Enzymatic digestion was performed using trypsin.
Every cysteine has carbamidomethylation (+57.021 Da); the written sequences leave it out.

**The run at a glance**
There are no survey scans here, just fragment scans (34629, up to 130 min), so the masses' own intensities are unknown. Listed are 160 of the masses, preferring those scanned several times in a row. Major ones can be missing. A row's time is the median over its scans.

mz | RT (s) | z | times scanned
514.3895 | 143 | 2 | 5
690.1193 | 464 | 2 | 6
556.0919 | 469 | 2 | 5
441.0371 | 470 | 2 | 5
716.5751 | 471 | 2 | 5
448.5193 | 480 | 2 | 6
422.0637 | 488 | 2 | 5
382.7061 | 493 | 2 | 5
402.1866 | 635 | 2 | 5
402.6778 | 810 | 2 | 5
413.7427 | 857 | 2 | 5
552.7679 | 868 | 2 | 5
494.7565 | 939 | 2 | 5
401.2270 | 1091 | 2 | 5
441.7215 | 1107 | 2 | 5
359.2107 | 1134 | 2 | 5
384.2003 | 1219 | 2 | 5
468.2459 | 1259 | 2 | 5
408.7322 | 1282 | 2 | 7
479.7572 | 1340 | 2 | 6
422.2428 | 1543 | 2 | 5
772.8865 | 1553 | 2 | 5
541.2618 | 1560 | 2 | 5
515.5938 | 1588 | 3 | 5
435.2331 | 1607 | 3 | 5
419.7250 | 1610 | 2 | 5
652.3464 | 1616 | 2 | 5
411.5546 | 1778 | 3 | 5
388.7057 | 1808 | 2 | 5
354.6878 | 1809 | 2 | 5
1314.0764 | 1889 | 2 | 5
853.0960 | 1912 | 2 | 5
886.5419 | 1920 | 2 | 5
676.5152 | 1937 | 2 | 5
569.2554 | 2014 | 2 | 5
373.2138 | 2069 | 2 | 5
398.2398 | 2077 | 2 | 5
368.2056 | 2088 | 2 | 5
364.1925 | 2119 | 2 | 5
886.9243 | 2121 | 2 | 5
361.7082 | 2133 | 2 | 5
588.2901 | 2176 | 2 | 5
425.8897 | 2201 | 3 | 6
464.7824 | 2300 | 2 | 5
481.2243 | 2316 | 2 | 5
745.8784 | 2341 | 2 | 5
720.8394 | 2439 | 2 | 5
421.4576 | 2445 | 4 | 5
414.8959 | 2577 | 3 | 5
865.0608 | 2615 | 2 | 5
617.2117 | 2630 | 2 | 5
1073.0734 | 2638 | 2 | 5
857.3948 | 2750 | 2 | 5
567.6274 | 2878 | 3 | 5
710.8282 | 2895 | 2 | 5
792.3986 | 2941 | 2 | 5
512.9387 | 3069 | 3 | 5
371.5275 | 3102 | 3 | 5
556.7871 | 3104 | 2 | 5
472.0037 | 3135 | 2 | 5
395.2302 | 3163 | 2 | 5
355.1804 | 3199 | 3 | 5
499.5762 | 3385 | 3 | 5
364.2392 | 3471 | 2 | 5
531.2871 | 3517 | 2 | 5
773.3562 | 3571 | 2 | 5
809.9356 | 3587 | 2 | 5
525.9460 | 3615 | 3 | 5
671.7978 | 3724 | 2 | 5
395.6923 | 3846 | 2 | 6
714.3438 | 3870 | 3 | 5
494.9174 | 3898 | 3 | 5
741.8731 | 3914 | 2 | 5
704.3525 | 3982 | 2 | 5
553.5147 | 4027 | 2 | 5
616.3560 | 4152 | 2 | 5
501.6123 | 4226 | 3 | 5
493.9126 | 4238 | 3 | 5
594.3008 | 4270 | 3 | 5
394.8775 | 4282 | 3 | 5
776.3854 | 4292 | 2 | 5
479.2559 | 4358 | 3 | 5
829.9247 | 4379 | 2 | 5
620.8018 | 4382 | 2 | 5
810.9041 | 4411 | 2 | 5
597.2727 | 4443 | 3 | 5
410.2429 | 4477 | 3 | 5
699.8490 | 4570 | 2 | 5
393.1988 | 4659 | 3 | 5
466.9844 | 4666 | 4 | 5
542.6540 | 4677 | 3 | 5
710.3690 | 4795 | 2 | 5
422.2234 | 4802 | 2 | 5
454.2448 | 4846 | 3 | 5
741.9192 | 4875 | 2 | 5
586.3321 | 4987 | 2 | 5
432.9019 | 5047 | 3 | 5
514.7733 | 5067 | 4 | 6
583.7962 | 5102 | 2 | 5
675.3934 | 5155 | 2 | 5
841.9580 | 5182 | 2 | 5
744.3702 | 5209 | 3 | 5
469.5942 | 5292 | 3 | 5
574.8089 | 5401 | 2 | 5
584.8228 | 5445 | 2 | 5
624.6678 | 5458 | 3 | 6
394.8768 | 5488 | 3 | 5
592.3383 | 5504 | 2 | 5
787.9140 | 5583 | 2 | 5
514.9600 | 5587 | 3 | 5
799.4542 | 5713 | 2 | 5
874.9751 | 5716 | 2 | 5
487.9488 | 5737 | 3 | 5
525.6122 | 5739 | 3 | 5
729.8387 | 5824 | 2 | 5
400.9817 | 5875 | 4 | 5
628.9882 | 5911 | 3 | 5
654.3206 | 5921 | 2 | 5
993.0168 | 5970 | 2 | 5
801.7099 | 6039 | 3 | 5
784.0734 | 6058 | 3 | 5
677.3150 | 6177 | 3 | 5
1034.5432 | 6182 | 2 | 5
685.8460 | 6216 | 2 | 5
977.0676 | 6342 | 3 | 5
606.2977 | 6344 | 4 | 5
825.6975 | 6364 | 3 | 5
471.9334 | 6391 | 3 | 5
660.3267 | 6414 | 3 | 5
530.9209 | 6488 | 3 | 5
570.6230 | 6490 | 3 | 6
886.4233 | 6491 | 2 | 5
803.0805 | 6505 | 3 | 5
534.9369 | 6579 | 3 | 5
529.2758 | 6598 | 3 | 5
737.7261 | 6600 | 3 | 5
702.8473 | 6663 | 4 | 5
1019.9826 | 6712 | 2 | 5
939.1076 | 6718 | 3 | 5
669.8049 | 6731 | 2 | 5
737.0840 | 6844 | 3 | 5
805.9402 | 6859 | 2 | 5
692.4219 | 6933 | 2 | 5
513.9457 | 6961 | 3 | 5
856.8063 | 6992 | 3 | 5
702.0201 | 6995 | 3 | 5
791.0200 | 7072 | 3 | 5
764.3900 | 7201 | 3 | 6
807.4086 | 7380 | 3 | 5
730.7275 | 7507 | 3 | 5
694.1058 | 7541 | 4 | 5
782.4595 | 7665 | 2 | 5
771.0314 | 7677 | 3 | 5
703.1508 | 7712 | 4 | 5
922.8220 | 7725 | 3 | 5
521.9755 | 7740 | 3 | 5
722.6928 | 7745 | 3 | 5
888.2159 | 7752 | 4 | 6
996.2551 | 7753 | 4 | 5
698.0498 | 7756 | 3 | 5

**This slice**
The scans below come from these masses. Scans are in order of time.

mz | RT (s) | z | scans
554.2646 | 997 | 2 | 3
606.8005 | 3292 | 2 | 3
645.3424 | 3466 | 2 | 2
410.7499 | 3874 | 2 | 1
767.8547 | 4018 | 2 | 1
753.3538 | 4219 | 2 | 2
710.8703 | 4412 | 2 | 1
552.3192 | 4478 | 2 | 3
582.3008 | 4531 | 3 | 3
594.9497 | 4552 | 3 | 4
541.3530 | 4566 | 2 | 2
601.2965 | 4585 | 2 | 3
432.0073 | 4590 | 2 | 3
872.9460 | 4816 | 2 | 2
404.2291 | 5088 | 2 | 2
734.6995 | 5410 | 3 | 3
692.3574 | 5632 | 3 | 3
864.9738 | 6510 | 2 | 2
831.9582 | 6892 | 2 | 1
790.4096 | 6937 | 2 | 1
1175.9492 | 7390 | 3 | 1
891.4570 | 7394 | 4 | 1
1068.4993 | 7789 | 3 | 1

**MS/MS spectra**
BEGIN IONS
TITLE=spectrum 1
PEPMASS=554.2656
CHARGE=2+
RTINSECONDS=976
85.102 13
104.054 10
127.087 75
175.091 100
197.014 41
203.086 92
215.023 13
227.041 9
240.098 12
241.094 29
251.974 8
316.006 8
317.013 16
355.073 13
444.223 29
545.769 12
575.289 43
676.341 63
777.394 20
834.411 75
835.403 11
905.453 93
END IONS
What it could be:
#1 AMAGTTGNASAR (fairly high)
Fragment ions: 175.09: a2 | 905.45: y10 | 203.09: b2 | 834.41: y9 | 676.34: y7 | 575.29: y6 | 444.22: y10-H2O^2 | 777.39: y8 | 104.05: Imm-M

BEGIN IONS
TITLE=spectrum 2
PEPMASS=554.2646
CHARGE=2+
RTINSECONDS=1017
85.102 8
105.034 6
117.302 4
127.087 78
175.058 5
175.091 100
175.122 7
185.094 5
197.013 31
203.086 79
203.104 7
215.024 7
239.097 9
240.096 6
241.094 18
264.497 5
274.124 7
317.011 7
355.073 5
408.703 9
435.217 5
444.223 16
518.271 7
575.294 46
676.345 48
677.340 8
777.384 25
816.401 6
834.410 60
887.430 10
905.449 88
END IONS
The same precursor as scan 1. Shared peaks include that scan's b2, y6, y7, y8, y9 and y10.
What it could be:
#1 AMAGTTGNASAR (high)
Fragment ions: 175.09: a2 | 905.45: y10 | 203.09: b2 | 834.41: y9 | 676.35: y7 | 575.29: y6 | 777.38: y8 | 444.22: y10-H2O^2 | 887.43: y10-H2O | 408.70: y9-H2O^2 | 175.12: y1 | 518.27: y5 | 203.10: internal TT | 274.12: b3 | 816.40: y9-H2O | 185.09: internal TT-H2O

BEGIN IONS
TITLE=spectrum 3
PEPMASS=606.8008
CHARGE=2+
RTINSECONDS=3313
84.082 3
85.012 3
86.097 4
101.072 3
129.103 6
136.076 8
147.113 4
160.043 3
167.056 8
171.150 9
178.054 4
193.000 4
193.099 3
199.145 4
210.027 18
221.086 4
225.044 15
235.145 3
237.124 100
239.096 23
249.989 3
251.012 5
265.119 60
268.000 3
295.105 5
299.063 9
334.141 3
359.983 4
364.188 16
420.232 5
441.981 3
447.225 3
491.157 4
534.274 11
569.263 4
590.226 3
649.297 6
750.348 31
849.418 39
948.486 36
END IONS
What it could be:
#1 TYVVTDNCIK (high)
Fragment ions: 237.12: a2 | 265.12: b2 | 849.42: y7 | 948.49: y8 | 750.35: y6 | 364.19: b3 | 534.27: y4 | 171.15: internal VV-CO | 136.08: Imm-Y | 649.30: y5 | 129.10: y1-H2O | 420.23: y3 | 199.15: internal VV | 86.10: Imm-L/I | 147.11: y1 | 491.16: internal TDNC | 84.08: Imm-K-NH3

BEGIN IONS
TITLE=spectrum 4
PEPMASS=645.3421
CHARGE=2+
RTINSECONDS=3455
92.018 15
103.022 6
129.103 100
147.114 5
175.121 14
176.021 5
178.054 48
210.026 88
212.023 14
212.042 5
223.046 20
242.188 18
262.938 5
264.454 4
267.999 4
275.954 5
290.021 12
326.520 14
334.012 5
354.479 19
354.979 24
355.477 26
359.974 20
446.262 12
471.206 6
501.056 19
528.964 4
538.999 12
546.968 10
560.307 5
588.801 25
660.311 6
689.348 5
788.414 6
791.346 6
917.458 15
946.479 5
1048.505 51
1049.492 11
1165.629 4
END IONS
What it could be:
#1 LKMEVENPTTK (high)
Fragment ions: 129.10: y1-H2O | 1048.51: y9 | 588.80: y10^2 | 242.19: b2 | 917.46: y8 | 446.26: y4 | 788.41: y7 | 689.35: y6 | 560.31: y5 | 147.11: y1

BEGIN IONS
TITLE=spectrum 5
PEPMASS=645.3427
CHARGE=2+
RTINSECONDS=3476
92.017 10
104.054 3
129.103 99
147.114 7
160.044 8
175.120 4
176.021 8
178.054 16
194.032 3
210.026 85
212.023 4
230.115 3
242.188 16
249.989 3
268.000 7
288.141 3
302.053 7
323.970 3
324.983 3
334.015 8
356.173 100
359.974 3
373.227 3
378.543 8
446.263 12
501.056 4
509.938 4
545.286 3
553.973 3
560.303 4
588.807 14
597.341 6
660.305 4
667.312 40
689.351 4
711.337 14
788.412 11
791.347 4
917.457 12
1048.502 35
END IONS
The same precursor as scan 4 and at about the same time. Recurring here: scan 4's y1, y4, y5, y6, y7, y8, y9 and y10^2.
What it could be:
#1 LKMEVENPTTK (high)
Fragment ions: 129.10: y1-H2O | 1048.50: y9 | 242.19: b2 | 588.81: y10^2 | 446.26: y4 | 917.46: y8 | 788.41: y7 | 147.11: y1 | 560.30: y5 | 689.35: y6 | 373.23: b3 | 104.05: Imm-M

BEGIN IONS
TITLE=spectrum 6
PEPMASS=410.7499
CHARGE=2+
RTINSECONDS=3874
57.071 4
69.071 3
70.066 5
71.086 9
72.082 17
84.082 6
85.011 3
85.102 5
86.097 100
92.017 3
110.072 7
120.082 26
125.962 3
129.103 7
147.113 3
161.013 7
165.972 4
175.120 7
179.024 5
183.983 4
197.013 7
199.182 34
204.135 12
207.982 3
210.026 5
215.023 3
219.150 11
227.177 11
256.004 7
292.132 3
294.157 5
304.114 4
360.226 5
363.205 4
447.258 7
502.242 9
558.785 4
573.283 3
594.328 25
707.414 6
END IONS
What it could be:
#1 ILFSGVGK (high)
Fragment ions: 86.10: Imm-L/I | 199.18: a2 | 120.08: Imm-F | 594.33: y6 | 72.08: Imm-V | 204.14: y2 | 227.18: b2 | 447.26: y5 | 129.10: y1-H2O | 84.08: Imm-K-NH3 | 707.41: y7 | 360.23: y4 | 292.13: internal FSG | 147.11: y1

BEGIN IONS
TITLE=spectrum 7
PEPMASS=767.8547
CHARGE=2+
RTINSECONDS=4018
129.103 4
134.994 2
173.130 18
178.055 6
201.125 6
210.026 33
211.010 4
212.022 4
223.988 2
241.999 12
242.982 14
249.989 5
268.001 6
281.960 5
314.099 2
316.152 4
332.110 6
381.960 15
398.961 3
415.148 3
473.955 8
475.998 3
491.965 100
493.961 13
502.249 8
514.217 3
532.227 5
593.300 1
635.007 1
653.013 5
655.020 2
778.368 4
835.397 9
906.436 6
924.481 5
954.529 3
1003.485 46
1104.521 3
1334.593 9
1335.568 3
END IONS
What it could be:
#1 TVDDTPAGGGAGMVMR (high)
Fragment ions: 1003.49: y11 | 173.13: a2 | 835.40: y9 | 1334.59: y14 | 502.25: y11^2 | 201.13: b2 | 332.11: internal DDT | 906.44: y10 | 532.23: b5 | 778.37: y8 | 316.15: b3 | 514.22: b5-H2O | 314.10: internal DDT-H2O | 593.30: y5

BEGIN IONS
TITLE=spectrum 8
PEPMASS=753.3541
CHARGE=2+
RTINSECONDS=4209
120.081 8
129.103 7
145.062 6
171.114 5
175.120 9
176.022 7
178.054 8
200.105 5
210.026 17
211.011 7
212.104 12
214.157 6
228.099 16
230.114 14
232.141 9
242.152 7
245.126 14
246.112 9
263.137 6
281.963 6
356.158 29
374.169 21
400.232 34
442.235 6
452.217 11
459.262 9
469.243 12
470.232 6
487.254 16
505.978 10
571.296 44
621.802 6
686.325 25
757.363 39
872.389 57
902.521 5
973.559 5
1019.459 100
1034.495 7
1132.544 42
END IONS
What it could be:
#1 SGTQLFDADGNPAGR (high)
Fragment ions: 1019.46: y10 | 872.39: y9 | 571.30: y6 | 1132.54: y11 | 757.36: y8 | 400.23: y4 | 356.16: b4-H2O | 686.33: y7 | 374.17: b4 | 228.10: b3-H2O | 487.25: b5 | 230.11: internal TQ | 469.24: b5-H2O | 212.10: internal NP | 246.11: b3 | 175.12: y1 | 459.26: a5 | 232.14: y2 | 120.08: Imm-F | 242.15: internal QL | 621.80: y12-H2O^2 | 145.06: b2 | 214.16: internal QL-CO

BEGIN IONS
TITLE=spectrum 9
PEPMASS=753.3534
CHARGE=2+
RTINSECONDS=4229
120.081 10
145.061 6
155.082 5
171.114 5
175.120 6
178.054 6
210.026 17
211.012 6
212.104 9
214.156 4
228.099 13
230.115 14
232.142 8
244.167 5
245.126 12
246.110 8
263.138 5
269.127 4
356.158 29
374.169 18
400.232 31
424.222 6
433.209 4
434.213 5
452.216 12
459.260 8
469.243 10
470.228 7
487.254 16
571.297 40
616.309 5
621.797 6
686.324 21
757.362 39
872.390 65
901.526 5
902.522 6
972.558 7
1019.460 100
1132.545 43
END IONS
The same precursor as scan 8 and at about the same time. Shared peaks include that scan's y2, y4, y6, y7, y8, y9, y10 and y11.
What it could be:
#1 SGTQLFDADGNPAGR (high)
Fragment ions: 1019.46: y10 | 872.39: y9 | 1132.55: y11 | 571.30: y6 | 757.36: y8 | 400.23: y4 | 356.16: b4-H2O | 686.32: y7 | 374.17: b4 | 487.25: b5 | 230.12: internal TQ | 228.10: b3-H2O | 469.24: b5-H2O | 120.08: Imm-F | 212.10: internal NP | 232.14: y2 | 459.26: a5 | 246.11: b3 | 470.23: b5-NH3 | 621.80: y12-H2O^2 | 145.06: b2 | 175.12: y1 | 616.31: b6-H2O | 269.13: internal GNP

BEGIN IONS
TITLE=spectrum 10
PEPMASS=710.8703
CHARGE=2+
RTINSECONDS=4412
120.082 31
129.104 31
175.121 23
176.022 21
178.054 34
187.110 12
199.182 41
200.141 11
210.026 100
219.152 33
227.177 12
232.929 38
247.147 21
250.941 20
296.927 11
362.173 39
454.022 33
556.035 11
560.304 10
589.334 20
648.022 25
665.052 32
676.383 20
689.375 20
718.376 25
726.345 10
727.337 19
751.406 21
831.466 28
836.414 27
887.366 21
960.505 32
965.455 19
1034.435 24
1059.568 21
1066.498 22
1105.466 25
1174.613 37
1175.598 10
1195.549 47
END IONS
What it could be:
#1 VFDVEIEGADKAK (high)
Fragment ions: 362.17: b3 | 1174.61: y11 | 219.15: a2 | 960.51: y9 | 120.08: Imm-F | 129.10: y1-H2O | 831.47: y8 | 718.38: y7 | 247.15: b2 | 1059.57: y10 | 589.33: y6 | 200.14: y2-H2O

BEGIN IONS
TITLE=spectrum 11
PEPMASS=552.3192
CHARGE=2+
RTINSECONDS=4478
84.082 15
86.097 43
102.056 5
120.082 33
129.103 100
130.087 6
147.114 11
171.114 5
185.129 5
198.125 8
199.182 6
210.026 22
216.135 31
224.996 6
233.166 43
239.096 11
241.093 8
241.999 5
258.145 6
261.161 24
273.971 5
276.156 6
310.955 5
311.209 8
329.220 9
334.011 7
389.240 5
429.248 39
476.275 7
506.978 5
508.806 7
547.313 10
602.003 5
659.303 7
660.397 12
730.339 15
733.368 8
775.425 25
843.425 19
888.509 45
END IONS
What it could be:
#1 KAVSDLTLEK (low)
Fragment ions: 129.10: y1-H2O | 86.10: Imm-L/I | 84.08: Imm-K-NH3 | 147.11: y1 | 276.16: y2 | 258.15: y2-H2O | 130.09: y1-NH3 | 102.06: Imm-E | 389.24: y3

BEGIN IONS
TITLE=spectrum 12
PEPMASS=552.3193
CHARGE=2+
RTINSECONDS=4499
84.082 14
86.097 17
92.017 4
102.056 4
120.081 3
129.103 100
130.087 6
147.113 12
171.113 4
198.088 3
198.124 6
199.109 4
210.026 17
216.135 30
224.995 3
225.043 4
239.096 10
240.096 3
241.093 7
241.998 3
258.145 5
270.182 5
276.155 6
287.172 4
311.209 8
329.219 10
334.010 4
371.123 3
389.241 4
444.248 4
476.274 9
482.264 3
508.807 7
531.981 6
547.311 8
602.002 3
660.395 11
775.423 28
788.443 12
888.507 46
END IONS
What it could be:
#1 KAVSDLTLEK (medium)
Fragment ions: 129.10: y1-H2O | 86.10: Imm-L/I | 84.08: Imm-K-NH3 | 147.11: y1 | 130.09: y1-NH3 | 276.16: y2 | 258.15: y2-H2O | 444.25: y8-NH3^2 | 102.06: Imm-E | 389.24: y3

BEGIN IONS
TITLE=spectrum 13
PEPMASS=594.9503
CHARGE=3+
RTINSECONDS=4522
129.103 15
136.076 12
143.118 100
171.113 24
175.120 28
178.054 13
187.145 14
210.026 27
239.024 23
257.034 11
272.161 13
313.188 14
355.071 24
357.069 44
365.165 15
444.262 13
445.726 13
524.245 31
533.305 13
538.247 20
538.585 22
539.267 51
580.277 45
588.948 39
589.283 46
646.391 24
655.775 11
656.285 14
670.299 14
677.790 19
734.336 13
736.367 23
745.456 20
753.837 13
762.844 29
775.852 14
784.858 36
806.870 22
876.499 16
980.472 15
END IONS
What it could be:
#1 GITISTAHVEYETPAR with a calcium ion in place of two protons (+37.947 Da); the site is not settled (low)
Fragment ions: 143.12: a2 | 589.28: precursor-H2O^3 iso1 | 588.95: precursor-H2O^3 | 524.25: b10^2 | 175.12: y1 | 171.11: b2 | 736.37: y6 | 538.59: y14^3 iso1 | 806.87: y14^2 | 538.25: y14^3 | 670.30: b12^2 | 656.29: y11^2 | 272.16: b3 | 444.26: y4 | 136.08: Imm-Y

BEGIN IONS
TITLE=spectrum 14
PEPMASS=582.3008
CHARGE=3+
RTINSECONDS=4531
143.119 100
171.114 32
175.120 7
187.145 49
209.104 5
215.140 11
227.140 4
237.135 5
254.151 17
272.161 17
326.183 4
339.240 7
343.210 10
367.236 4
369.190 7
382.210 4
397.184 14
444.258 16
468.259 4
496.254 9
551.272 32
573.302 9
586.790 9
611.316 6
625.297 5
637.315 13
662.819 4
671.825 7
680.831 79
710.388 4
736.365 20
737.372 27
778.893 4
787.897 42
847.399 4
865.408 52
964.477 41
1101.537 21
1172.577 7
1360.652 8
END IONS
What it could be:
#1 GITISTAHVEYETPAR (high)
Fragment ions: 143.12: a2 | 680.83: y12^2 | 865.41: y7 | 187.15: internal IT-CO | 787.90: y14^2 | 964.48: y8 | 551.27: y9^2 | 171.11: b2 | 737.37: y13^2 | 1101.54: y9 | 736.37: y6 | 272.16: b3 | 254.15: b3-H2O | 444.26: y4 | 397.18: internal STAH | 637.32: y11^2 | 215.14: internal IT | 343.21: y3 | 573.30: y5 | 1360.65: y12 | 671.83: y12-H2O^2 | 175.12: y1 | 209.10: internal AH | 237.14: internal HV | 326.18: y3-NH3 | 847.40: y7-H2O | 778.89: y14-H2O^2 | 382.21: b8-H2O^2 | 367.24: b4-H2O

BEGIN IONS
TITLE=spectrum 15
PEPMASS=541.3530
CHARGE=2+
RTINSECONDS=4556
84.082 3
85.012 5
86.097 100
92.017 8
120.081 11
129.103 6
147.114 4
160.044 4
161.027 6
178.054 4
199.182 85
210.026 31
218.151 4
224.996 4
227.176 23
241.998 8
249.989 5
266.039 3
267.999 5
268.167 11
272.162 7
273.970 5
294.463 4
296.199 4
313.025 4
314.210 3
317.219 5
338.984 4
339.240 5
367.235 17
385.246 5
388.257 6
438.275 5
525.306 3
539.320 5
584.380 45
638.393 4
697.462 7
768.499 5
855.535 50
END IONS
What it could be:
#1 LISAIPVAVAK (high)
Fragment ions: 86.10: Imm-L/I | 199.18: a2 | 855.54: y9 | 584.38: y6 | 227.18: b2 | 367.24: b4-H2O | 268.17: internal PVA | 697.46: y7 | 272.16: internal ISA | 388.26: y4 | 129.10: y1-H2O | 438.28: internal PVAVA | 385.25: b4 | 768.50: y8 | 317.22: y3 | 296.20: b3-H2O | 218.15: y2 | 147.11: y1 | 314.21: b3 | 84.08: Imm-K-NH3

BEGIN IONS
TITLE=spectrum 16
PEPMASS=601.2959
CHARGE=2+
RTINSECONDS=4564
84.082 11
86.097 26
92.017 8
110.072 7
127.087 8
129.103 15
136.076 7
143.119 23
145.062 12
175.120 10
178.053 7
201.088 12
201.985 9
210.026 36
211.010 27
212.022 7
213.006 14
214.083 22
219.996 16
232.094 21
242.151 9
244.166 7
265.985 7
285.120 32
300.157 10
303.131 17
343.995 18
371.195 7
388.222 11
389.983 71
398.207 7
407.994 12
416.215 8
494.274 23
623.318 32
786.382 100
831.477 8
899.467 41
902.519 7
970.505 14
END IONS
What it could be:
#1 SGSALYETFAR (high)
Fragment ions: 786.38: y6 | 899.47: y7 | 285.12: b4-H2O | 623.32: y5 | 86.10: Imm-L/I | 494.27: y4 | 214.08: b3-H2O | 232.09: b3 | 303.13: b4 | 970.51: y8 | 145.06: b2 | 388.22: a5 | 175.12: y1 | 416.22: b5 | 398.21: b5-H2O | 136.08: Imm-Y
Probable second peptide in the scan: AEVAGPGFVNLK, 2+, precursor 601.33. Ions: 201.09: b2 | 300.16: b3 | 371.20: b4 | 831.48: y8 | 902.52: y9

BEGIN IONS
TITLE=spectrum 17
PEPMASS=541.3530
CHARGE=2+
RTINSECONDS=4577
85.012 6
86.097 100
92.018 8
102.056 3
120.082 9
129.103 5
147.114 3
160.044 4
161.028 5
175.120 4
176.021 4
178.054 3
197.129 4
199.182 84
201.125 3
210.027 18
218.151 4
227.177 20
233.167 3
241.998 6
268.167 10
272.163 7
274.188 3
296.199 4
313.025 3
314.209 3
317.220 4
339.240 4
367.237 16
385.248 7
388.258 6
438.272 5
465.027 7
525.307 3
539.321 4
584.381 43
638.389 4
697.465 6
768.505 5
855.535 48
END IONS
The same precursor as scan 15 and at about the same time. Shared peaks include that scan's y1, y2, y3, y4, y6, y7, y8 and y9.
What it could be:
#1 LISAIPVAVAK (high)
Fragment ions: 86.10: Imm-L/I | 199.18: a2 | 855.54: y9 | 584.38: y6 | 227.18: b2 | 367.24: b4-H2O | 268.17: internal PVA | 272.16: internal ISA | 385.25: b4 | 697.47: y7 | 388.26: y4 | 129.10: y1-H2O | 768.51: y8 | 438.27: internal PVAVA | 317.22: y3 | 197.13: internal PV | 296.20: b3-H2O | 218.15: y2 | 201.13: y2-NH3 | 147.11: y1 | 314.21: b3

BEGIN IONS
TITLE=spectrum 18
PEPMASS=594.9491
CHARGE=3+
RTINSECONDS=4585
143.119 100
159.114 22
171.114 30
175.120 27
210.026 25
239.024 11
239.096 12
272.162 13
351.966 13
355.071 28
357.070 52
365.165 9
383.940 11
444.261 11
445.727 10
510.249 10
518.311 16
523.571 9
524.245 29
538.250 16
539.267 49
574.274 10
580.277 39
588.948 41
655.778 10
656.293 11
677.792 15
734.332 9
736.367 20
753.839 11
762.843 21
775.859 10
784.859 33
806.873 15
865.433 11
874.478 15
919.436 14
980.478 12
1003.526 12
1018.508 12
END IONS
What it could be:
#1 GITISTAHVEYETPAR with a calcium ion in place of two protons (+37.947 Da); the site is not settled (low)
Fragment ions: 143.12: a2 | 588.95: precursor-H2O^3 | 171.11: b2 | 524.25: b10^2 | 175.12: y1 | 736.37: y6 | 538.25: y14^3 | 806.87: y14^2 | 272.16: b3 | 444.26: y4 | 656.29: y11^2

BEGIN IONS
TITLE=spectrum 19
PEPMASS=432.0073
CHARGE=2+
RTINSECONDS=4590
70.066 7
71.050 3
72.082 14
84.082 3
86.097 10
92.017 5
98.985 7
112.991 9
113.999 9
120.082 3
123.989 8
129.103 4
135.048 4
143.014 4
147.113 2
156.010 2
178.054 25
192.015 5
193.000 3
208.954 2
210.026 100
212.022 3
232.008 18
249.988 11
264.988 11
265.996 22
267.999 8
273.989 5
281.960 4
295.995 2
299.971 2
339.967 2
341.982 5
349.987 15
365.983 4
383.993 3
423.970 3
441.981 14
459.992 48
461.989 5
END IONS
What it could be: no reliable match

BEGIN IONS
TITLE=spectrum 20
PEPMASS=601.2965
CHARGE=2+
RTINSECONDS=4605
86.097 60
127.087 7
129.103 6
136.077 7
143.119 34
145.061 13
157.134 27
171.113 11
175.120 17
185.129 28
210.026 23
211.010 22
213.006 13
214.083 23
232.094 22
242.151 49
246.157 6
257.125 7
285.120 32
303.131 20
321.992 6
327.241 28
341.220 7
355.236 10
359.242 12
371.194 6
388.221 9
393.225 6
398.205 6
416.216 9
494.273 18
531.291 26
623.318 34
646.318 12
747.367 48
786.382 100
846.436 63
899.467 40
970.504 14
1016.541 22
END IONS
Same precursor as scan 16. Recurring here: that scan's b4, b5, y1, y4, y5, y6, y7 and y8.
What it could be:
#1 SGSALYETFAR (high)
Fragment ions: 786.38: y6 | 86.10: Imm-L/I | 899.47: y7 | 623.32: y5 | 285.12: b4-H2O | 214.08: b3-H2O | 232.09: b3 | 303.13: b4 | 494.27: y4 | 175.12: y1 | 970.50: y8 | 145.06: b2 | 416.22: b5 | 388.22: a5 | 136.08: Imm-Y | 393.23: y3 | 398.21: b5-H2O | 246.16: y2
Probable second peptide in the scan: LAGIVTDGDLAR, 2+, precursor 600.83. Ions: 185.13: b2 | 242.15: b3 | 355.24: b4 | 359.24: y3 | 531.29: y5 | 646.32: y6 | 747.37: y7 | 846.44: y8 | 1016.54: y10

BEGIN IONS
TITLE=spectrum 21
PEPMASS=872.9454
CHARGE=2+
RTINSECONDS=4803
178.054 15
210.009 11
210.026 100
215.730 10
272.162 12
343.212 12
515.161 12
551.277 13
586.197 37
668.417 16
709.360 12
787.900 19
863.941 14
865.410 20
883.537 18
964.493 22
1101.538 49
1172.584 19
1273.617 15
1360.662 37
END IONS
The same neutral mass as scan 14, at another charge, but 5 min later. Shared peaks include scan 14's b3, y3, y7, y8, y9, y9^2, y12 and y14^2.
What it could be:
#1 GITISTAHVEYETPAR (high)
Fragment ions: 1101.54: y9 | 1360.66: y12 | 964.49: y8 | 865.41: y7 | 787.90: y14^2 | 1273.62: y11 | 863.94: precursor-H2O^2 | 551.28: y9^2 | 272.16: b3 | 343.21: y3

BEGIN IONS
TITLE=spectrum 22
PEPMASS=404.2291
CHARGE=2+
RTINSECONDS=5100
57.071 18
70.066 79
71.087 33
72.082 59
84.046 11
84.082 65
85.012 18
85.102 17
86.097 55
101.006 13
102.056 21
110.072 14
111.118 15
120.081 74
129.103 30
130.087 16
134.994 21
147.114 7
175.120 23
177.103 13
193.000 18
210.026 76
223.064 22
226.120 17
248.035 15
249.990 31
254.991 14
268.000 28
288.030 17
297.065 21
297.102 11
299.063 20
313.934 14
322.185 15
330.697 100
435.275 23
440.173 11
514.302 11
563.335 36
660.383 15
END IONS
What it could be: unidentified

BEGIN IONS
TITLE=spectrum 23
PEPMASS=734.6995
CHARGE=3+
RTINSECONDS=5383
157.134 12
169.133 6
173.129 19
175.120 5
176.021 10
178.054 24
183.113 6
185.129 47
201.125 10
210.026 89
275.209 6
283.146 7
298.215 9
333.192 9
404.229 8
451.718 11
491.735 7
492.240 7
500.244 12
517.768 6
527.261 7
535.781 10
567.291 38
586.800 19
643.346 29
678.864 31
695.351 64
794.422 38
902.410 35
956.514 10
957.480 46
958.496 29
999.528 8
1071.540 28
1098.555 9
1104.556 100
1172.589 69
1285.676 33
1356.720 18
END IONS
What it could be:
#1 VTEQSKDNPVFYVQYASAR (high)
Fragment ions: 1104.56: y9 | 695.35: y6 | 957.48: y8 | 794.42: y7 | 567.29: y5 | 173.13: a2 | 500.24: b9^2 | 451.72: b8^2 | 201.13: b2 | 1098.56: b10 | 333.19: y3 | 404.23: y4 | 492.24: b9-NH3^2 iso1 | 491.74: b9-NH3^2 | 183.11: b2-H2O | 175.12: y1
Probable second peptide in the scan: IALTDEYFIEKK, 2+, precursor 735.40. Ions: 185.13: b2 | 275.21: y2 | 298.22: b3 | 956.51: y7 | 1071.54: y8 | 1172.59: y9 | 1285.68: y10 | 1356.72: y11

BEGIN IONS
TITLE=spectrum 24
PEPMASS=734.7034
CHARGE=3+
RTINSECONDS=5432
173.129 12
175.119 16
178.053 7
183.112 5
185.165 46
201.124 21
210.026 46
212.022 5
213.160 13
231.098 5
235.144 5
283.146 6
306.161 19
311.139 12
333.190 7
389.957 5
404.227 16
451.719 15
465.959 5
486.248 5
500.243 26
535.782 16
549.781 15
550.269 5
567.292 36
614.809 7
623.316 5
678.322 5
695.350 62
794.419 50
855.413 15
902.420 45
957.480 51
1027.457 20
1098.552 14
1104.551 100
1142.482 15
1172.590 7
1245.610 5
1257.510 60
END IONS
Same precursor as scan 23. Recurring here: that scan's y1, y3, y4, y5, y6, y7, y8 and y9.
What it could be:
#1 VTEQSKDNPVFYVQYASAR (fairly high)
Fragment ions: 1104.55: y9 | 695.35: y6 | 957.48: y8 | 794.42: y7 | 902.42: b8 | 567.29: y5 | 500.24: b9^2 | 201.12: b2 | 175.12: y1 | 404.23: y4 | 549.78: b10^2 | 451.72: b8^2 | 1098.55: b10 | 173.13: a2 | 311.14: internal FY | 333.19: y3 | 283.15: internal FY-CO | 183.11: b2-H2O | 231.10: internal TE | 623.32: b11^2 | 1245.61: b11 | 678.32: y6-NH3 | 550.27: y5-NH3

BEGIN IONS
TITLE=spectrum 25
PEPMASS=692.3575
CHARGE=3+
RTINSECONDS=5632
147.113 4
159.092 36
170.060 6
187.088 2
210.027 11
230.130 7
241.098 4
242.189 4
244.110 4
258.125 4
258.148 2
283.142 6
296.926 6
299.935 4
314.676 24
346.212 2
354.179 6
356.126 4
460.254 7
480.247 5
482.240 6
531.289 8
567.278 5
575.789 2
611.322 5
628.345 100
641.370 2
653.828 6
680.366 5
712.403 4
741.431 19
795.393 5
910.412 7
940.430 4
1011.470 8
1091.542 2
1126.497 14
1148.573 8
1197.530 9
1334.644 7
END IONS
What it could be:
#1 IKNVGEAYTDGWLPANAQK (high)
Fragment ions: 628.35: y6 | 159.09: Imm-W | 314.68: y6^2 | 741.43: y7 | 531.29: y5 | 1148.57: b11 | 460.25: y4 | 1334.64: b12 | 482.24: internal PANAQ | 283.14: internal PAN | 354.18: internal PANA | 611.32: y6-NH3 | 480.25: b9-NH3^2 | 712.40: b7 | 244.11: internal GW | 242.19: b2 | 147.11: y1 | 641.37: b6 | 346.21: y3 | 1091.54: b10 | 258.15: y2-NH3

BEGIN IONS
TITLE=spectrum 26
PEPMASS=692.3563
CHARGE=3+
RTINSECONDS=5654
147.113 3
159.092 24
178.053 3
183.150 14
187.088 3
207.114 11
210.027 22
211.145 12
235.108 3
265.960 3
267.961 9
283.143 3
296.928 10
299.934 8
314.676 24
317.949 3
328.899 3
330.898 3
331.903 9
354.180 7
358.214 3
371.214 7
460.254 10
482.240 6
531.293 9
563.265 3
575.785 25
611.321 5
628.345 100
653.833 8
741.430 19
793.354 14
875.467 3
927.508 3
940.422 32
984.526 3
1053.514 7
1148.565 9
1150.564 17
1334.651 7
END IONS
Same precursor as scan 25 and at about the same time. Shared peaks include scan 25's b11, b12, y1, y4, y5, y6, y6^2 and y7.
What it could be:
#1 IKNVGEAYTDGWLPANAQK (fairly high)
Fragment ions: 628.35: y6 | 159.09: Imm-W | 314.68: y6^2 | 741.43: y7 | 183.15: internal LP-CO | 211.15: internal LP | 460.25: y4 | 1148.57: b11 | 531.29: y5 | 354.18: internal PANA | 371.21: y7^2 | 1334.65: b12 | 482.24: internal PANAQ | 611.32: y6-NH3 | 875.47: b8 | 927.51: y8 | 984.53: y9 | 283.14: internal PAN | 147.11: y1
Probable second peptide in the scan: AYPLFTEMEQR, 2+, precursor 692.83. Ions: 235.11: b2 | 563.27: y4 | 793.35: y6 | 940.42: y7 | 1053.51: y8 | 1150.56: y9

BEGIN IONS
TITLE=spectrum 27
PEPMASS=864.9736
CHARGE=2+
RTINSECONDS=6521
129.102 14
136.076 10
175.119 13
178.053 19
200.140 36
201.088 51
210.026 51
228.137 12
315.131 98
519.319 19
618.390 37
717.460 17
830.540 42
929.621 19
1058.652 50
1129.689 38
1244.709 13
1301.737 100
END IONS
What it could be:
#1 AENLGDAEVIVVSTAIK (high)
Fragment ions: 1301.74: y13 | 315.13: b3 | 201.09: b2 | 1058.65: y10 | 830.54: y8 | 1129.69: y11 | 618.39: y6 | 200.14: internal NL-CO | 929.62: y9 | 519.32: y5 | 717.46: y7 | 129.10: y1-H2O | 1244.71: y12 | 228.14: internal NL

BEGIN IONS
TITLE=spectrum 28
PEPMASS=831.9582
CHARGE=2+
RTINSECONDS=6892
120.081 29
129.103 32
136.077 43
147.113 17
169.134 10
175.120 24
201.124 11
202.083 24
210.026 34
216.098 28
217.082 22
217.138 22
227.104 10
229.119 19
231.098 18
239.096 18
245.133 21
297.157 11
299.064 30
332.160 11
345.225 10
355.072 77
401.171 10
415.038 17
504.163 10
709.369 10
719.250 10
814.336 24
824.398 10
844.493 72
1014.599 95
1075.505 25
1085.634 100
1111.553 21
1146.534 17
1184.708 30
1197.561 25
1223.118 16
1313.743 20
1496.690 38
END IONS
What it could be:
#1 FTTEVAGISELGLIGR (fairly high)
Fragment ions: 1085.63: y11 | 1014.60: y10 | 844.49: y8 | 1184.71: y12 | 120.08: Imm-F | 175.12: y1 | 1313.74: y13 | 332.16: b3-H2O | 345.23: y3

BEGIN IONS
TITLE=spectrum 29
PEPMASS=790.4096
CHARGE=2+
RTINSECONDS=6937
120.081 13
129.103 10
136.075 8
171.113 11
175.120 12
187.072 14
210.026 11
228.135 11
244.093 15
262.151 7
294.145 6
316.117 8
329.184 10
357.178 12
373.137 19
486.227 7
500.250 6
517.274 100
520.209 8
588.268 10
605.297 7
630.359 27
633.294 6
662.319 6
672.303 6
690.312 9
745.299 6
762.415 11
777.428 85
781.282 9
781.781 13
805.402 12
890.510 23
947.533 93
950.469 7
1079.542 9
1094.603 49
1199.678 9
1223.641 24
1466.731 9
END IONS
What it could be:
#1 IGGEEFGIFLPGTSR (high)
Fragment ions: 517.27: y5 | 947.53: y9 | 777.43: y7 | 1094.60: y10 | 630.36: y6 | 1223.64: y11 | 890.51: y8 | 373.14: internal GGEE | 244.09: internal GGE | 187.07: internal GE | 120.08: Imm-F | 175.12: y1 | 357.18: b4 | 171.11: b2 | 228.14: b3 | 329.18: a4 | 1466.73: y14 | 690.31: b7 | 316.12: internal GEE | 605.30: a6 | 950.47: b9 | 262.15: y2 | 672.30: b7-H2O | 662.32: a7 | 633.29: b6 | 500.25: y5-NH3

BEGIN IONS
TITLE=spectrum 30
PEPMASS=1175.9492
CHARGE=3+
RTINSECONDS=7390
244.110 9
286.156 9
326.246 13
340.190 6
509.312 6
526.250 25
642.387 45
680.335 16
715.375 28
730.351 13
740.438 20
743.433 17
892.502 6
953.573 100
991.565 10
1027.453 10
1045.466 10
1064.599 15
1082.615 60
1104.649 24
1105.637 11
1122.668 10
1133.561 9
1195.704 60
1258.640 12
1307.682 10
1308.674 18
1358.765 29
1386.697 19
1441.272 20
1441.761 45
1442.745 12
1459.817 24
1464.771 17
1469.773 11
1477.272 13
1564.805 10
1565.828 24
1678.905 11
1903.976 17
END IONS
What it could be:
#1 VILVNSNPATIMTDPELADATYIEPITPEVVAK selected as M+1 (fairly high)
Fragment ions: 953.57: y9 | 1082.62: y10 | 1195.70: y11 | 642.39: y6 | 1358.77: y12 | 1104.65: b11-H2O | 1459.82: y13 | 740.44: b7 | 743.43: y7 | 1064.60: y10-H2O | 326.25: b3 | 1258.64: y23^2 | 1469.77: b14 | 1105.64: b11-NH3 | 991.57: b10-H2O | 1122.67: b11 | 340.19: internal PEL

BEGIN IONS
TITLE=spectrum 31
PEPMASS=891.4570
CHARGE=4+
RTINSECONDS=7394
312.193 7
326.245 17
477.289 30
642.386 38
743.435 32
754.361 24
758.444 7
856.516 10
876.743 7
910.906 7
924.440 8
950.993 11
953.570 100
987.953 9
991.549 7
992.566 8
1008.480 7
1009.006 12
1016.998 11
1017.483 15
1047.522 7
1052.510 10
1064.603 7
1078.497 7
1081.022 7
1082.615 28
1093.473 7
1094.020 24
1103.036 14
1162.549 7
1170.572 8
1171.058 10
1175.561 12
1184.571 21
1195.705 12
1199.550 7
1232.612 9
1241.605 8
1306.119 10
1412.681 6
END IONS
What it could be:
#1 VILVNSNPATIMTDPELADATYIEPITPEVVAK, carrying a potassium ion in place of a proton (+37.956 Da) at an undetermined site (low)
Fragment ions: 953.57: y9 | 642.39: y6 | 743.44: y7 | 477.29: y9^2 | 1082.62: y10 | 326.25: b3 | 1195.71: y11 | 856.52: y8 | 1064.60: y10-H2O | 1047.52: y19^2 | 991.55: b10-H2O | 312.19: internal PIT

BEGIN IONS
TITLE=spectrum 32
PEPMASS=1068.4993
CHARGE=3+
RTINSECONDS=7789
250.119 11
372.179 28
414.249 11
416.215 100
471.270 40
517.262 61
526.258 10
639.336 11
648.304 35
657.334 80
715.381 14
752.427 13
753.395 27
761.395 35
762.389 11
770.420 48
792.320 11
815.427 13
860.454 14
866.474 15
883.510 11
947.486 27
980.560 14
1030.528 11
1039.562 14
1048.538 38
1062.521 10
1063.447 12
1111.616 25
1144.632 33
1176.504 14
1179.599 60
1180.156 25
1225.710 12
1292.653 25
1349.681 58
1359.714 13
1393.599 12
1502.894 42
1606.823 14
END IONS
What it could be:
#1 NYDGDVQSDTVAQGFGSLGLMTSVLMTPDGK (fairly high)
Fragment ions: 416.22: y4 | 517.26: y5 | 1349.68: y13 | 1048.54: y10 | 648.30: y6 | 761.40: y7 | 947.49: y9 | 1292.65: y12 | 1176.50: b11-H2O | 1606.82: y16 | 860.45: y8 | 1393.60: b13 | 1030.53: y10-H2O | 250.12: a2 | 792.32: b7

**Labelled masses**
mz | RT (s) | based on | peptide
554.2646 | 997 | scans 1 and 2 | AMAGTTGNASAR
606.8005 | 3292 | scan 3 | TYVVTDNCIK
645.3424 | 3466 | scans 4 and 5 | LKMEVENPTTK
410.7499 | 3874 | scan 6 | ILFSGVGK
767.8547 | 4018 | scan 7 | TVDDTPAGGGAGMVMR
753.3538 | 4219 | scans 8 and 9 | SGTQLFDADGNPAGR
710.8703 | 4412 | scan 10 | VFDVEIEGADKAK
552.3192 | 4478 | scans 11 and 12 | KAVSDLTLEK (uncertain)
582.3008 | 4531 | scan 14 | GITISTAHVEYETPAR
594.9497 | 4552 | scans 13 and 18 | GITISTAHVEYETPAR + a calcium ion in place of two protons (+37.947 Da) (site open) (only a guess)
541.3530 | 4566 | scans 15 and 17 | LISAIPVAVAK
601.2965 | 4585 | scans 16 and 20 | SGSALYETFAR
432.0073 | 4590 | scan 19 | unassigned
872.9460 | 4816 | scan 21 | GITISTAHVEYETPAR
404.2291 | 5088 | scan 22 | unassigned
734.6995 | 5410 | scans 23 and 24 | VTEQSKDNPVFYVQYASAR
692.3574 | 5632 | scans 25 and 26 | IKNVGEAYTDGWLPANAQK
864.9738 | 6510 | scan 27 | AENLGDAEVIVVSTAIK
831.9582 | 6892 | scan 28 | FTTEVAGISELGLIGR
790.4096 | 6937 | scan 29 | IGGEEFGIFLPGTSR
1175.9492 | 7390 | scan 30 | VILVNSNPATIMTDPELADATYIEPITPEVVAK selected as M+1
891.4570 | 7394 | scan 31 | VILVNSNPATIMTDPELADATYIEPITPEVVAK, carrying a potassium ion in place of a proton (+37.956 Da) at an undetermined site (only a guess)
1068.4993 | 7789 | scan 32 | NYDGDVQSDTVAQGFGSLGLMTSVLMTPDGK